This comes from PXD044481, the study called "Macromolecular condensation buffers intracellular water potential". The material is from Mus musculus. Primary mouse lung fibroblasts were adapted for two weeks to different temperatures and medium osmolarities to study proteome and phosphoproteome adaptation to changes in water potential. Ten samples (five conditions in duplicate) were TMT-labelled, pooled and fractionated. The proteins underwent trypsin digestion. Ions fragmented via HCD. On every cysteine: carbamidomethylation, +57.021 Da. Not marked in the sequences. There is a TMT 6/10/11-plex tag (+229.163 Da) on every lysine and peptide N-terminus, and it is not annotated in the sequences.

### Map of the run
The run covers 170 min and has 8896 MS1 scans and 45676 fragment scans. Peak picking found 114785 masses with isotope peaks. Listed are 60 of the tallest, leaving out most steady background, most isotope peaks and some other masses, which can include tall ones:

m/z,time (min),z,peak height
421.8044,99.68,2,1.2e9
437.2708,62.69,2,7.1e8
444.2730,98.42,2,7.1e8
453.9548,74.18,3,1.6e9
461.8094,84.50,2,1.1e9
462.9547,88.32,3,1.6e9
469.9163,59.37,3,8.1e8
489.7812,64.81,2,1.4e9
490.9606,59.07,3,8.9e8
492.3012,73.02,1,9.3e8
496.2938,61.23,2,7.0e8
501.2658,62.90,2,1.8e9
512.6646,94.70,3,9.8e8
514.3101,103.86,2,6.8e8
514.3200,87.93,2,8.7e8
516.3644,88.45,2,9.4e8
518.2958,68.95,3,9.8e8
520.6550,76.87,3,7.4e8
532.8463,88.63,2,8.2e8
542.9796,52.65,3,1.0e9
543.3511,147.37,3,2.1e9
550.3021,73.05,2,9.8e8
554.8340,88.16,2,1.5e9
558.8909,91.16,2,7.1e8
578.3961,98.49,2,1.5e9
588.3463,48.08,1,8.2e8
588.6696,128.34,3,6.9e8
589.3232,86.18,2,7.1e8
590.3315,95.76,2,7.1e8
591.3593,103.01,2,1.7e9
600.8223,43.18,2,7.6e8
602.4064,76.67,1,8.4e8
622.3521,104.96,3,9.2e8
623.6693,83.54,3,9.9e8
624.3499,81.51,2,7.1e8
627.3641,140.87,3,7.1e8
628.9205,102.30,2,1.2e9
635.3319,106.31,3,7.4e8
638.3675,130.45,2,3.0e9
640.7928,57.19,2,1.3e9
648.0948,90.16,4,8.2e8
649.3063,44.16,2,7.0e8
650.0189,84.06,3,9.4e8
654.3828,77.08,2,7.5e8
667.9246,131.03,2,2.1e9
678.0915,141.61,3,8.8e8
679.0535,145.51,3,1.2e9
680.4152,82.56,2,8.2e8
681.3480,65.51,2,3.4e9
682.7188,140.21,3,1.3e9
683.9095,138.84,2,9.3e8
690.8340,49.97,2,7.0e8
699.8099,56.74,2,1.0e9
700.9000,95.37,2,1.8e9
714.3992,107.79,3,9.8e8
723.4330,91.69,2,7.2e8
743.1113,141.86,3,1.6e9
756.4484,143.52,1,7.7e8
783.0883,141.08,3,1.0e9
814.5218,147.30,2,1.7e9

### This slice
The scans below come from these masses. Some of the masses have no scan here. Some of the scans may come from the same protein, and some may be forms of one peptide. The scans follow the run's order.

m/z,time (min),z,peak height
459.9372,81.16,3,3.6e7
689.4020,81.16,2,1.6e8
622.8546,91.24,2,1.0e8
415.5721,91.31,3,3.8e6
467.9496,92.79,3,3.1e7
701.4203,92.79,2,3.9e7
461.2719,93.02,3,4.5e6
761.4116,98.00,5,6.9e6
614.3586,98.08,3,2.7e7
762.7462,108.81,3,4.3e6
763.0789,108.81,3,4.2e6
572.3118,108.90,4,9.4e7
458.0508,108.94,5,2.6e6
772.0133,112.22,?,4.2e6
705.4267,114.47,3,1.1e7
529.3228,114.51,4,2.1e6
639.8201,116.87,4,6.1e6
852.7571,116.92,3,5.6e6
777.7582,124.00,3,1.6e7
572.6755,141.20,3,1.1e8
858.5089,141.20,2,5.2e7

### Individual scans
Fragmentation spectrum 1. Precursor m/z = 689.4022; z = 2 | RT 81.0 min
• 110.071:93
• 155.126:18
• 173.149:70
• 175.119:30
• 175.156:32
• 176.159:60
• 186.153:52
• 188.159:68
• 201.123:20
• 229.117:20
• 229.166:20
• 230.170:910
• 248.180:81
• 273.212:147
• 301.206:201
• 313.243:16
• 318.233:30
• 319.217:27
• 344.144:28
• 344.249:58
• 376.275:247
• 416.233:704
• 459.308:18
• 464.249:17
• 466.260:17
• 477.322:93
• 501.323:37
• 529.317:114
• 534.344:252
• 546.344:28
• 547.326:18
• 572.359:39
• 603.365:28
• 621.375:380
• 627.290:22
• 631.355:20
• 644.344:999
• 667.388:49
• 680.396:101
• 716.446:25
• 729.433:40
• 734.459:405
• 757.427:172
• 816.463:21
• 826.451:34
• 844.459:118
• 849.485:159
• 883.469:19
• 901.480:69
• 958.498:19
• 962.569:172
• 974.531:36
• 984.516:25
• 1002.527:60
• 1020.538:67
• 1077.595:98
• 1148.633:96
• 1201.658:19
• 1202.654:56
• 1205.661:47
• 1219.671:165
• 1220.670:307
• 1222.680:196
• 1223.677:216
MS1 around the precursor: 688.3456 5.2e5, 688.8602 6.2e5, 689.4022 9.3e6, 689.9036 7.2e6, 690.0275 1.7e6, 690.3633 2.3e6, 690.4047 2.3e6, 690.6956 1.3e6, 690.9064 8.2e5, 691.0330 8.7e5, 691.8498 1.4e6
Assigned peaks: 376.275 y1+ +K, 477.322 y2+ +T, 534.344 y3+ +G, 621.375 y4+ +S, 734.459 y5+ +I, 849.485 y6+ +D, 962.569 y7+ +L, 1077.595 y8+ +D, 301.206 b1+ +A, 416.233 b2+ +D, 529.317 b3+ +L, 644.344 b4+ +D, 757.427 b5+ +I, 844.459 b6+ +S, 901.480 b7+ +G, 1002.527 b8+ +T, 459.308 y2-H2O+, 603.365 y4-H2O+, 716.446 y5-H2O+, 826.451 b6-H2O+, 883.469 b7-H2O+, 984.516 b8-H2O+, 273.212 a1+, 501.323 a3+, 729.433 a5+, 816.463 a6+, 974.531 a8+, 680.396 precursor-H2O++, 201.123 int IS, 229.117 int DL, 344.144 int DLD, 230.170 tag ion
Match: ADLDISGTK [firm, 99%]

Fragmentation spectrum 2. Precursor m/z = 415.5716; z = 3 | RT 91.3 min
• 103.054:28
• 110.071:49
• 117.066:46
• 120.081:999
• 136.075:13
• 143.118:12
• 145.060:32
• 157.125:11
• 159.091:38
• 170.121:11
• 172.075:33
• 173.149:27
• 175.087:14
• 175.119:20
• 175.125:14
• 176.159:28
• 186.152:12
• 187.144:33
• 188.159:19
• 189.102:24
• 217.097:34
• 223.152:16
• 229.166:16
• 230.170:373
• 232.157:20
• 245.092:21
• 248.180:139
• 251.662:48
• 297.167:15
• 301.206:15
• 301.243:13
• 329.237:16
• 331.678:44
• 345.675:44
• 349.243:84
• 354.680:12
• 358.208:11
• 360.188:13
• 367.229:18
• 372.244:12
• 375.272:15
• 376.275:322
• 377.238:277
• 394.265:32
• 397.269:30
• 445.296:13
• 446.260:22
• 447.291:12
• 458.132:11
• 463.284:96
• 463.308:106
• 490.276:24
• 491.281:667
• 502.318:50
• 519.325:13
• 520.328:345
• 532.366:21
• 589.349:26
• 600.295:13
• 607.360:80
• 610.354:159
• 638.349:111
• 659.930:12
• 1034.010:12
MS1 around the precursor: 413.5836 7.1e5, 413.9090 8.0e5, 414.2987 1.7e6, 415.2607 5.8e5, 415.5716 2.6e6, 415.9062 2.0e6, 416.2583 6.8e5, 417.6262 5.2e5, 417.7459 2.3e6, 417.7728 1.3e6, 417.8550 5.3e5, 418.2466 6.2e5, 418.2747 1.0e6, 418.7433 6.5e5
Assigned peaks: 376.275 y1+ +K, 463.308 y2+ +S, 232.157 y2++, 520.328 y3+ +G, 607.360 y4+ +S, 377.238 b1+ +F, 491.281 b2+ +N, 638.349 b3+ +F, 445.296 y2-H2O+, 223.152 y2-H2O++, 502.318 y3-H2O+, 251.662 y3-H2O++, 589.349 y4-H2O+, 349.243 a1+, 463.284 a2+, 610.354 a3+, 117.066 int SG-CO, 145.060 int SG, 120.081 immonium F, 230.170 tag ion
Match: FNFSGSK [firm, 99%]

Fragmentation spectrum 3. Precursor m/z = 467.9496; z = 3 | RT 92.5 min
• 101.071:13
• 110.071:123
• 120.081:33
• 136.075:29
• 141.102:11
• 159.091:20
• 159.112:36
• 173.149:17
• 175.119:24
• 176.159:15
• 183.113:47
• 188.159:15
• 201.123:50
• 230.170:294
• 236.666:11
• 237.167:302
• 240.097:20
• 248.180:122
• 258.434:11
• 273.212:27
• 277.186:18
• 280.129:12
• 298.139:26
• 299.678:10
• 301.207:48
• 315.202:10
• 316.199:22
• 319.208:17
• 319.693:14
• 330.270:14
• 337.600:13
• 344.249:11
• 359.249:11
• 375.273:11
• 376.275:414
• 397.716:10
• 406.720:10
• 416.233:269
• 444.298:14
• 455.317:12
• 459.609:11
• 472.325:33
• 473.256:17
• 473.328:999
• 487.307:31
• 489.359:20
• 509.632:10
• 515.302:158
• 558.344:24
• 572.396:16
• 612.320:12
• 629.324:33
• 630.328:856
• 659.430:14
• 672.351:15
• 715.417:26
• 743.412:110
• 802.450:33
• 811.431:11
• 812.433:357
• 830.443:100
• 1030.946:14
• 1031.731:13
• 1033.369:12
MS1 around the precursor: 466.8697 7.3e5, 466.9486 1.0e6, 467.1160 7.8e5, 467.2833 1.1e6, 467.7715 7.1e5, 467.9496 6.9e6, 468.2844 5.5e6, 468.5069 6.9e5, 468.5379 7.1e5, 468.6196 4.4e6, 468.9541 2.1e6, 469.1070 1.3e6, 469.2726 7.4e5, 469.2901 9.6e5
Assigned peaks: 376.275 y1+ +K, 473.328 y2+ +P, 237.167 y2++, 572.396 y3+ +V, 659.430 y4+ +S, 301.207 b1+ +A, 416.233 b2+ +D, 515.302 b3+ +V, 630.328 b4+ +D, 743.412 b5+ +I, 830.443 b6+ +S, 359.249 y1-NH3+, 455.317 y2-H2O+, 612.320 b4-H2O+, 812.433 b6-H2O+, 273.212 a1+, 487.307 a3+, 715.417 a5+, 802.450 a6+, 183.113 int IS-H2O, 201.123 int IS, 230.170 tag ion
Match: ADVDISVPK [firm, 99%]

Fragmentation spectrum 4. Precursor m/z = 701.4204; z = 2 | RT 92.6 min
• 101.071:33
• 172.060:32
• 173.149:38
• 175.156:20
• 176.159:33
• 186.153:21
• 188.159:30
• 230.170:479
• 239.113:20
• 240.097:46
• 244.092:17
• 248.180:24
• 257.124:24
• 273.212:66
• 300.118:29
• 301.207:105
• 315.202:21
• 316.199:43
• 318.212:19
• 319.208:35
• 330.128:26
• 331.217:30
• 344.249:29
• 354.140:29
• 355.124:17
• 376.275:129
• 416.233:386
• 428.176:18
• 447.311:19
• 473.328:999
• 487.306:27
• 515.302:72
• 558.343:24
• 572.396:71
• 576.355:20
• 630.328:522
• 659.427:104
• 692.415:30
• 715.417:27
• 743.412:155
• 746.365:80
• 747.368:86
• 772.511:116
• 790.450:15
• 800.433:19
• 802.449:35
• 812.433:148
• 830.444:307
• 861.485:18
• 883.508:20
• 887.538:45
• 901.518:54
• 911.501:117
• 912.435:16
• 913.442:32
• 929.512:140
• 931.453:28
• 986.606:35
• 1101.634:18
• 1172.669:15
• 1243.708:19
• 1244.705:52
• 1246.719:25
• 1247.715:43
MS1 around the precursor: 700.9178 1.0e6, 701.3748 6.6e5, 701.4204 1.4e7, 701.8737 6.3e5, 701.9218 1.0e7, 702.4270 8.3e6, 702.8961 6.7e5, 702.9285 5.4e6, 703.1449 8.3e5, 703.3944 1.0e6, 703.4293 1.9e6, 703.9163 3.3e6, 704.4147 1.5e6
Same neutral mass as scan 3, at another charge and at about the same time. The peaks in common include that scan's b3+, b4+, b5+, b6+, y1+, y2+, y3+ and y4+.
Assigned peaks: 376.275 y1+ +K, 473.328 y2+ +P, 572.396 y3+ +V, 659.427 y4+ +S, 772.511 y5+ +I, 887.538 y6+ +D, 986.606 y7+ +V, 1101.634 y8+ +D, 301.207 b1+ +A, 416.233 b2+ +D, 515.302 b3+ +V, 630.328 b4+ +D, 743.412 b5+ +I, 830.444 b6+ +S, 929.512 b7+ +V, 812.433 b6-H2O+, 911.501 b7-H2O+, 273.212 a1+, 487.306 a3+, 715.417 a5+, 802.449 a6+, 901.518 a7+, 692.415 precursor-H2O++, 330.128 int DVD, 230.170 tag ion
Match: ADVDISVPK [firm, 99%]

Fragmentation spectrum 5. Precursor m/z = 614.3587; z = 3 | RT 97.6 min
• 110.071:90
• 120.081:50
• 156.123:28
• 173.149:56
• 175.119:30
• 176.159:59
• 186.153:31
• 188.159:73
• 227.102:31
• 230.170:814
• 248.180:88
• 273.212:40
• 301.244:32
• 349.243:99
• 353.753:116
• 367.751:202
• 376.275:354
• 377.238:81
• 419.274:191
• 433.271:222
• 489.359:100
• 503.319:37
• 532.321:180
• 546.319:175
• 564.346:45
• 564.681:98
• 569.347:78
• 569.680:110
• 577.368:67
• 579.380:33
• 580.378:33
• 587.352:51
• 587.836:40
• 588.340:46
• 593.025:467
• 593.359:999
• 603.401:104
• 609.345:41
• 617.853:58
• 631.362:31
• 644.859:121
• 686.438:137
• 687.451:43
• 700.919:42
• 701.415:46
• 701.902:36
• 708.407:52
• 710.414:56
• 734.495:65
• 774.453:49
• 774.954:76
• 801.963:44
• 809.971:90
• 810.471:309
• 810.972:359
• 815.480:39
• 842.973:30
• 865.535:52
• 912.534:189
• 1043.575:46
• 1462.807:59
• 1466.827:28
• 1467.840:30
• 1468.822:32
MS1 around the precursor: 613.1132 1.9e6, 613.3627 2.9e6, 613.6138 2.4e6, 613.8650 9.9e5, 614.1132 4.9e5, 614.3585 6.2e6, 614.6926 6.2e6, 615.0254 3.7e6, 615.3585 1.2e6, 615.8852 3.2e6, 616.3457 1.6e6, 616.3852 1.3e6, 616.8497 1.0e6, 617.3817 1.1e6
Assigned peaks: 376.275 y1+ +K, 489.359 y2+ +I, 603.401 y3+ +N, 377.238 b1+ +F, 734.495 b2+ +K, 367.751 b2++, 865.535 b3+ +M, 433.271 b3++, 546.319 b5++ +PE, 686.438 y4-CH4SO+, 815.480 y5-CH4SO+, 912.534 y6-CH4SO+, 1043.575 y7-CH4SO+, 349.243 a1+, 593.025 precursor-CH4SO+++, 120.081 immonium F, 230.170 tag ion
Match: FKMPEM[+15.9949]NIK [firm, 99%]

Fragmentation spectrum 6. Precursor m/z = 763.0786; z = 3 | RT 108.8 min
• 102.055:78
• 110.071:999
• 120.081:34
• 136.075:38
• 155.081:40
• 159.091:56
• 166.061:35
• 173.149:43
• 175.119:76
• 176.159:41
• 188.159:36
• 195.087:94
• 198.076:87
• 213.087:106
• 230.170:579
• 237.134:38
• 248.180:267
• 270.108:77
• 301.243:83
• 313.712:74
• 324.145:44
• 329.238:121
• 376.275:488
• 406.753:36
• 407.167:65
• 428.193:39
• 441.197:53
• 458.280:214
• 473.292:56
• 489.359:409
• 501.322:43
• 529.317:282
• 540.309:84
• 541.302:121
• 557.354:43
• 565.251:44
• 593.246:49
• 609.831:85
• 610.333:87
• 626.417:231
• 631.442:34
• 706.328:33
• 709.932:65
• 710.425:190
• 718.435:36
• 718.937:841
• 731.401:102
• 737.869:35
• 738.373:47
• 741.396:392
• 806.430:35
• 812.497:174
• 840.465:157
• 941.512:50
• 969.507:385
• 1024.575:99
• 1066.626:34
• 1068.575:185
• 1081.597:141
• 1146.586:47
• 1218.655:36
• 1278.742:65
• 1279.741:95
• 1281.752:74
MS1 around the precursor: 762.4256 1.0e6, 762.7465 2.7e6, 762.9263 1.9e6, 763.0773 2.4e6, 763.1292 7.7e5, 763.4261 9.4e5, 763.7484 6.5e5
Assigned peaks: 376.275 y1+ +K, 489.359 y2+ +L, 626.417 y3+ +H, 313.712 y3++, 812.497 y4+ +W, 406.753 y4++, 1024.575 y6+ +PD, 1081.597 y7+ +G, 541.302 y7++, 1218.655 y8+ +H, 609.831 y8++, 329.238 b1+ +V, 458.280 b2+ +E, 529.317 b3+ +A, 741.396 b5+ +PD, 840.465 b6+ +V, 969.507 b7+ +E, 1068.575 b8+ +V, 737.869 b12++, 301.243 a1+, 501.322 a3+, 941.512 a7+, 155.081 int GP, 195.087 int HG, 213.087 int PD, 237.134 int VH, 270.108 int GPD, 324.145 int WH, 407.167 int HGPD, 441.197 int PDVE, 102.055 immonium E, 110.071 immonium H, 159.091 immonium W, 230.170 tag ion, 610.333 y8++ iso1, 738.373 b12++ iso1
Match: VEAPDVEVHGPDWHLK selected as M+1 [firm, 99%]

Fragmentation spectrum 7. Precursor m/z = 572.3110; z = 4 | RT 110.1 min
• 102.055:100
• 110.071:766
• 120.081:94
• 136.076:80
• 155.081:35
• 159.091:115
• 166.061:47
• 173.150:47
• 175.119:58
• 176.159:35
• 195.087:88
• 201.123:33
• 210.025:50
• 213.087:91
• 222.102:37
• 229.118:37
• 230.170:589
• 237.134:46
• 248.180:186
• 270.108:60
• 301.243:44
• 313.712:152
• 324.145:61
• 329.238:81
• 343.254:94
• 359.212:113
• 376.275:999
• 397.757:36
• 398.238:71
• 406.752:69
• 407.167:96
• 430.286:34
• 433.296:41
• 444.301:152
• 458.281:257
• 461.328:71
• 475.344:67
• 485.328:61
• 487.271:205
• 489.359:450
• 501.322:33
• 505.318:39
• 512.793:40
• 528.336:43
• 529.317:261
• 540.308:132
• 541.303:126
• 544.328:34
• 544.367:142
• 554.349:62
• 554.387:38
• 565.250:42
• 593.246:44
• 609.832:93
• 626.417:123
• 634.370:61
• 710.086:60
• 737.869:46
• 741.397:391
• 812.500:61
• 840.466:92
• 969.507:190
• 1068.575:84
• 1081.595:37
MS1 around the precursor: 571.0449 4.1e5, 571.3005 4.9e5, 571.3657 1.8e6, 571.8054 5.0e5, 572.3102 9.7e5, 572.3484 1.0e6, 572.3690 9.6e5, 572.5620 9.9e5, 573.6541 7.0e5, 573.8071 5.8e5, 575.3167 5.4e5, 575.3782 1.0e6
Assigned peaks: 376.275 y1+ +K, 489.359 y2+ +L, 626.417 y3+ +H, 313.712 y3++, 812.500 y4+ +W, 406.752 y4++, 512.793 y6++ +PD, 1081.595 y7+ +G, 541.303 y7++, 609.832 y8++ +H, 329.238 b1+ +V, 458.281 b2+ +E, 529.317 b3+ +A, 741.397 b5+ +PD, 840.466 b6+ +V, 969.507 b7+ +E, 1068.575 b8+ +V, 737.869 b12++, 398.238 y4-NH3++, 301.243 a1+, 430.286 a2+, 501.322 a3+, 155.081 int GP, 195.087 int HG, 201.123 int VE-CO, 213.087 int PD, 229.118 int VE, 237.134 int VH, 270.108 int GPD, 324.145 int WH, 407.167 int HGPD, 102.055 immonium E, 110.071 immonium H, 159.091 immonium W, 230.170 tag ion
Match: VEAPDVEVHGPDWHLK [firm, 99%]

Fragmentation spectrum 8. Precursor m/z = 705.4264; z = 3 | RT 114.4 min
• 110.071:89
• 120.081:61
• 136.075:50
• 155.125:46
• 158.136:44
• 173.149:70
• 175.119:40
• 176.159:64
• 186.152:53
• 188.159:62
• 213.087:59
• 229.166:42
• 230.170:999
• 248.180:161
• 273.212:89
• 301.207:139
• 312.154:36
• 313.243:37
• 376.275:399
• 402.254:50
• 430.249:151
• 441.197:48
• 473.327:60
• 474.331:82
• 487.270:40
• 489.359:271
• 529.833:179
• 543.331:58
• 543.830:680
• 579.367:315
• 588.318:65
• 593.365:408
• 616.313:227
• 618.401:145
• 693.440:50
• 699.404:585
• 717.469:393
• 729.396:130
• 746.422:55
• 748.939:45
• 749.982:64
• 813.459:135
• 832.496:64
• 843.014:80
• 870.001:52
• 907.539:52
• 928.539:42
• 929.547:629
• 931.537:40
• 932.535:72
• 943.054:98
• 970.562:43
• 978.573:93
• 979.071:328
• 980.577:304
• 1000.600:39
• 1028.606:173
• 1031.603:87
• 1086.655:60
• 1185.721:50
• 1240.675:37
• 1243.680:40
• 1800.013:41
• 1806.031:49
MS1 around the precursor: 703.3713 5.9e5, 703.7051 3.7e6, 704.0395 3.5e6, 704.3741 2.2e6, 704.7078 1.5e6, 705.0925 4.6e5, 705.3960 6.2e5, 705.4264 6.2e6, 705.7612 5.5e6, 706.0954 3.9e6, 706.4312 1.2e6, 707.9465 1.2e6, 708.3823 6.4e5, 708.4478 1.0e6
Assigned peaks: 376.275 y1+ +K, 489.359 y2+ +L, 618.401 y3+ +E, 717.469 y4+ +V, 832.496 y5+ +D, 929.547 y6+ +P, 693.440 y8++ +KV, 749.982 y9++ +I, 843.014 y11++ +GE, 907.539 y12++ +E, 301.207 b1+ +A, 430.249 b2+ +E, 487.270 b3+ +G, 616.313 b4+ +E, 729.396 b5+ +I, 1086.655 b6+ +K, 543.830 b6++, 1185.721 b7+ +V, 593.365 b7++, 699.404 b9++ +PD, 748.939 b10++ +V, 813.459 b11++ +E, 870.001 b12++ +L, 273.212 a1+, 402.254 a2+, 588.318 a4+, 213.087 int PD, 312.154 int VPD, 441.197 int PDVE, 230.170 tag ion
Match: AEGEIKVPDVELK [firm, 99%]

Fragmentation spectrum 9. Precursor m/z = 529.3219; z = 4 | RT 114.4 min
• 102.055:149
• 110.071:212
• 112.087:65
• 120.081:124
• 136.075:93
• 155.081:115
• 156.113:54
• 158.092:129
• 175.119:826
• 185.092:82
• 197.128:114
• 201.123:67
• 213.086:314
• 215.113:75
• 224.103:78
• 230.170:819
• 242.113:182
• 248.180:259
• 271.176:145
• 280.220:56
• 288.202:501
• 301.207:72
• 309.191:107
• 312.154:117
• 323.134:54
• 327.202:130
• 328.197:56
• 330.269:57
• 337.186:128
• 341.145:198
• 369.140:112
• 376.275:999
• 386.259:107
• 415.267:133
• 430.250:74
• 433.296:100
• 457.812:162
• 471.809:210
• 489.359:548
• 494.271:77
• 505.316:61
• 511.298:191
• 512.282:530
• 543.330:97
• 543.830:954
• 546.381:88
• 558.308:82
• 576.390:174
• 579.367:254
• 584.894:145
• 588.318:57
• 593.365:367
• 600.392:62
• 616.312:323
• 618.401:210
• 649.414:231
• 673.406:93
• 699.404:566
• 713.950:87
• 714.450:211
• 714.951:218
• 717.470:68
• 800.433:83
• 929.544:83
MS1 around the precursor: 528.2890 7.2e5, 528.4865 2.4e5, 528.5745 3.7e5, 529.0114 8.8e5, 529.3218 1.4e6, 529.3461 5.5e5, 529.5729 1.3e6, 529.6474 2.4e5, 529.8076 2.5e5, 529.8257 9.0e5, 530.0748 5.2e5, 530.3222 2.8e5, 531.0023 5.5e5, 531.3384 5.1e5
Same neutral mass as scan 8, at another charge and at about the same time. The peaks in common include scan 8's b6++, b7++, b9++, y1+, y2+, y3+, y4+ and y6+.
Assigned peaks: 376.275 y1+ +K, 489.359 y2+ +L, 618.401 y3+ +E, 717.470 y4+ +V, 929.544 y6+ +PD, 301.207 b1+ +A, 430.250 b2+ +E, 616.312 b4+ +GE, 543.830 b6++ +IK, 593.365 b7++ +V, 699.404 b9++ +PD, 600.392 y3-H2O+, 588.318 a4+, 312.154 int VPD, 102.055 immonium E, 230.170 tag ion
Match: AEGEIKVPDVELK [firm, 99%]

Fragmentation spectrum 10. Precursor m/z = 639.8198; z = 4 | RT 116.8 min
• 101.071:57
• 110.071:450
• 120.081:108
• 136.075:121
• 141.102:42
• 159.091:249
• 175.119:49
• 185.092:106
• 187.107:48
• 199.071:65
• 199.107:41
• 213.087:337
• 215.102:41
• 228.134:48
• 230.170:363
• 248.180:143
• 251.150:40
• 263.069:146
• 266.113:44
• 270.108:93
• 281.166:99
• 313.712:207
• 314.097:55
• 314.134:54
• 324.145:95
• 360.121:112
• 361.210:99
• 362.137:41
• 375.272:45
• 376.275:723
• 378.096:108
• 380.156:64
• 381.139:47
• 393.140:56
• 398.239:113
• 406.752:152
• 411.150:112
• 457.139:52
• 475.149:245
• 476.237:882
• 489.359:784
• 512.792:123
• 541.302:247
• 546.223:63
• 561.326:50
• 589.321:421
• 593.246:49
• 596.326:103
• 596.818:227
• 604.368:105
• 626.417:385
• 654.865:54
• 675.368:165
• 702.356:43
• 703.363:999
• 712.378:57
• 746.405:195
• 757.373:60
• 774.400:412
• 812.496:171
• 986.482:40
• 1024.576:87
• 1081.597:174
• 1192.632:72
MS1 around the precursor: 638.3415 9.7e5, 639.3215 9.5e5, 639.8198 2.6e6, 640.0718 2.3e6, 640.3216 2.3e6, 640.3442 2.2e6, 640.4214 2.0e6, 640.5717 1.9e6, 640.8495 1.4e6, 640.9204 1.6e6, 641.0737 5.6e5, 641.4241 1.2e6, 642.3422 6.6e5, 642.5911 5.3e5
Assigned peaks: 376.275 y1+ +K, 489.359 y2+ +L, 626.417 y3+ +H, 313.712 y3++, 812.496 y4+ +W, 406.752 y4++, 1024.576 y6+ +PD, 512.792 y6++, 1081.597 y7+ +G, 541.302 y7++, 654.865 y9++ +VQ, 712.378 y10++ +D, 361.210 b1+ +M, 476.237 b2+ +D, 589.321 b3+ +I, 703.363 b4+ +N, 774.400 b5+ +A, 986.482 b7+ +PD, 398.239 y4-NH3++, 1192.632 y8-NH3+, 596.326 y8-H2O++, 596.818 y8-NH3++, 757.373 b5-NH3+, 561.326 a3+, 675.368 a4+, 746.405 a5+, 185.092 int PD-CO, 187.107 int DV-CO, 213.087 int PD, 215.102 int DV, 228.134 int IN, 251.150 int HL, 263.069 int DM[+15.9949], 270.108 int GPD, 324.145 int WH, 360.121 int PDM[+15.9949], 362.137 int M[+15.9949]DV, 378.096 int DM[+15.9949]D, 475.149 int PDM[+15.9949]D, 101.071 immonium Q, 110.071 immonium H, 159.091 immonium W, 230.170 tag ion
Match: MDINAPDM[+15.9949]DVQGPDWHLK [firm, 99%]

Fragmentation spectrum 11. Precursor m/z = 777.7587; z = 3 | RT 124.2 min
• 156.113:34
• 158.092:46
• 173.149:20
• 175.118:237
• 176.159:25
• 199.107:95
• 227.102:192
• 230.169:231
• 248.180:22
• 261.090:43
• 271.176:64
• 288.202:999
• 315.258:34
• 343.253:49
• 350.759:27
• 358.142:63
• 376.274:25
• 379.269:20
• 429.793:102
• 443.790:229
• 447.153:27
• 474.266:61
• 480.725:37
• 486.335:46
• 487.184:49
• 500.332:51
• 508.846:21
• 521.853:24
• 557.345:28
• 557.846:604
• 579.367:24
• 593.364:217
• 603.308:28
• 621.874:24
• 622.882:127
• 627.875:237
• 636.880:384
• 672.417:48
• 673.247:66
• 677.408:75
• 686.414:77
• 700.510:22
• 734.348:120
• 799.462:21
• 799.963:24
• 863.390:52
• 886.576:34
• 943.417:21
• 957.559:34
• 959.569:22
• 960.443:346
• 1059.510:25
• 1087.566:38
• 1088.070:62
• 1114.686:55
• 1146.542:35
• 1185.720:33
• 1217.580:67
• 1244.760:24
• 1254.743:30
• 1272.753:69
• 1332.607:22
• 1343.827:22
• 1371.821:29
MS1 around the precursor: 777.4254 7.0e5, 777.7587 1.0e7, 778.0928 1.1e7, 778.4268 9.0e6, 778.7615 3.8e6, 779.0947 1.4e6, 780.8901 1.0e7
Assigned peaks: 175.118 y1+ +R, 288.202 y2+ +L, 474.266 y4+ +AD, 603.308 y5+ +E, 734.348 y6+ +M, 863.390 y7+ +E, 960.443 y8+ +P, 480.725 y8++, 1059.510 y9+ +V, 1146.542 y10+ +S, 1217.580 y11+ +A, 1332.607 y12+ +D, 343.253 b1+ +L, 700.510 b2+ +K, 350.759 b2++, 379.269 b3++ +G, 886.576 b4+ +E, 443.790 b4++, 500.332 b5++ +I, 1114.686 b6+ +D, 557.846 b6++, 1185.720 b7+ +A, 593.364 b7++, 1272.753 b8+ +S, 636.880 b8++, 1371.821 b9+ +V, 686.414 b9++, 799.462 b11++ +PE, 158.092 y1-NH3+, 271.176 y2-NH3+, 943.417 y8-NH3+, 1254.743 b8-H2O+, 627.875 b8-H2O++, 677.408 b9-H2O++, 315.258 a1+, 1244.760 a8+, 1343.827 a9+, 199.107 int PE-CO, 227.102 int PE, 261.090 int EM, 358.142 int PEM, 447.153 int MEAD, 487.184 int PEME, 673.247 int PEMEAD, 230.169 tag ion, 799.963 b11++ iso1
Match: LKGEIDASVPEMEADLR [firm, 99%]

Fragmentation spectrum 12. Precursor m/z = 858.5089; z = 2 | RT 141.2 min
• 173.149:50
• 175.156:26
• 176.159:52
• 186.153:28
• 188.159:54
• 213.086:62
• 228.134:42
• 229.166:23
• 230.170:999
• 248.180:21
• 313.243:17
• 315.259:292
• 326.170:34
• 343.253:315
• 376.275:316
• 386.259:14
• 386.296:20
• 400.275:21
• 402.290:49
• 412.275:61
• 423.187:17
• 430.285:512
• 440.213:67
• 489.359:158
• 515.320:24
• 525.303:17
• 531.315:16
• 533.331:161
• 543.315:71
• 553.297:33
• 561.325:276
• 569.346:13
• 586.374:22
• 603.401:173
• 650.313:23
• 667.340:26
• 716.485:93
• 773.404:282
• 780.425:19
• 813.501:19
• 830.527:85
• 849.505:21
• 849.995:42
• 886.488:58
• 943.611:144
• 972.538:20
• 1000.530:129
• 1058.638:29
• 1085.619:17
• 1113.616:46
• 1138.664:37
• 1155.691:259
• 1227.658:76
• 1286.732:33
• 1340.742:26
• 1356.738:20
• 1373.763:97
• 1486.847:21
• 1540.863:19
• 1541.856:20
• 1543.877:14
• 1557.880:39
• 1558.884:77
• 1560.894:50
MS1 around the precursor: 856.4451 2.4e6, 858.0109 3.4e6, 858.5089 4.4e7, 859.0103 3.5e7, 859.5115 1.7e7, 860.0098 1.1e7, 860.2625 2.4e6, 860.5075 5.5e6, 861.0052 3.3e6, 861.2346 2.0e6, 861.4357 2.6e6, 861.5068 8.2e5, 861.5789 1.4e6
Assigned peaks: 376.275 y1+ +K, 489.359 y2+ +L, 603.401 y3+ +N, 716.485 y4+ +L, 830.527 y5+ +N, 943.611 y6+ +L, 1058.638 y7+ +D, 1155.691 y8+ +P, 1286.732 y9+ +M, 1373.763 y10+ +S, 343.253 b1+ +I, 430.285 b2+ +S, 561.325 b3+ +M, 773.404 b5+ +PD, 886.488 b6+ +L, 1000.530 b7+ +N, 1113.616 b8+ +L, 1227.658 b9+ +N, 1340.742 b10+ +L, 586.374 y3-NH3+, 813.501 y5-NH3+, 1138.664 y8-NH3+, 569.346 y8-H2O++, 1356.738 y10-NH3+, 412.275 b2-H2O+, 543.315 b3-H2O+, 315.259 a1+, 402.290 a2+, 533.331 a3+, 972.538 a7+, 1085.619 a8+, 849.505 precursor-H2O++, 849.995 precursor-NH3++, 213.086 int PD, 228.134 int LN, 326.170 int PDL, 440.213 int PDLN, 553.297 int PDLNL, 667.340 int PDLNLN, 230.170 tag ion
Match: ISMPDLNLNLK [firm, 99%]

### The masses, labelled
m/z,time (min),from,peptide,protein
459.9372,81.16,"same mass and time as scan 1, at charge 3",ADLDISGTK,Ahnak
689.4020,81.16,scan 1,ADLDISGTK,Ahnak
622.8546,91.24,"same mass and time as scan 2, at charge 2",FNFSGSK,Ahnak
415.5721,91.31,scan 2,FNFSGSK,Ahnak
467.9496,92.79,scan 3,ADVDISVPK,Ahnak
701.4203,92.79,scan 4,ADVDISVPK,Ahnak
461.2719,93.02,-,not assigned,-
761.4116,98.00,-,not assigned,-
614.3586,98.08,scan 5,FKMPEM[+15.9949]NIK,Ahnak
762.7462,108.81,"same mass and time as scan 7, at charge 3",VEAPDVEVHGPDWHLK,Ahnak
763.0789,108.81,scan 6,VEAPDVEVHGPDWHLK selected as M+1,Ahnak
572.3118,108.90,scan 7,VEAPDVEVHGPDWHLK,Ahnak
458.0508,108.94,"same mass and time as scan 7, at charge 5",VEAPDVEVHGPDWHLK,Ahnak
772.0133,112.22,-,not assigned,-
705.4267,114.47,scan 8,AEGEIKVPDVELK,Ahnak
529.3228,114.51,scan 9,AEGEIKVPDVELK,Ahnak
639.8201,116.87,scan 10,MDINAPDM[+15.9949]DVQGPDWHLK,Ahnak
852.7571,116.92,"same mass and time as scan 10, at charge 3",MDINAPDM[+15.9949]DVQGPDWHLK,Ahnak
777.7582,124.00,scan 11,LKGEIDASVPEMEADLR,Ahnak
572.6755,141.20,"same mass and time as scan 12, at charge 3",ISMPDLNLNLK,Ahnak
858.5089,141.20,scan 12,ISMPDLNLNLK,Ahnak

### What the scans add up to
- Scans 1, 2, 3, 4, 5, 6, 7, 8, 9, 10, 11 and 12: 9 peptides of AHNAK nucleoprotein (Ahnak, E9Q616). These scans cover residues 775-783, 842-854, 1024-1032, 1308-1316, 1359-1376, 1613-1628, 1907-1923, 2947-2957 and 3085-3091 of its 5656 residues.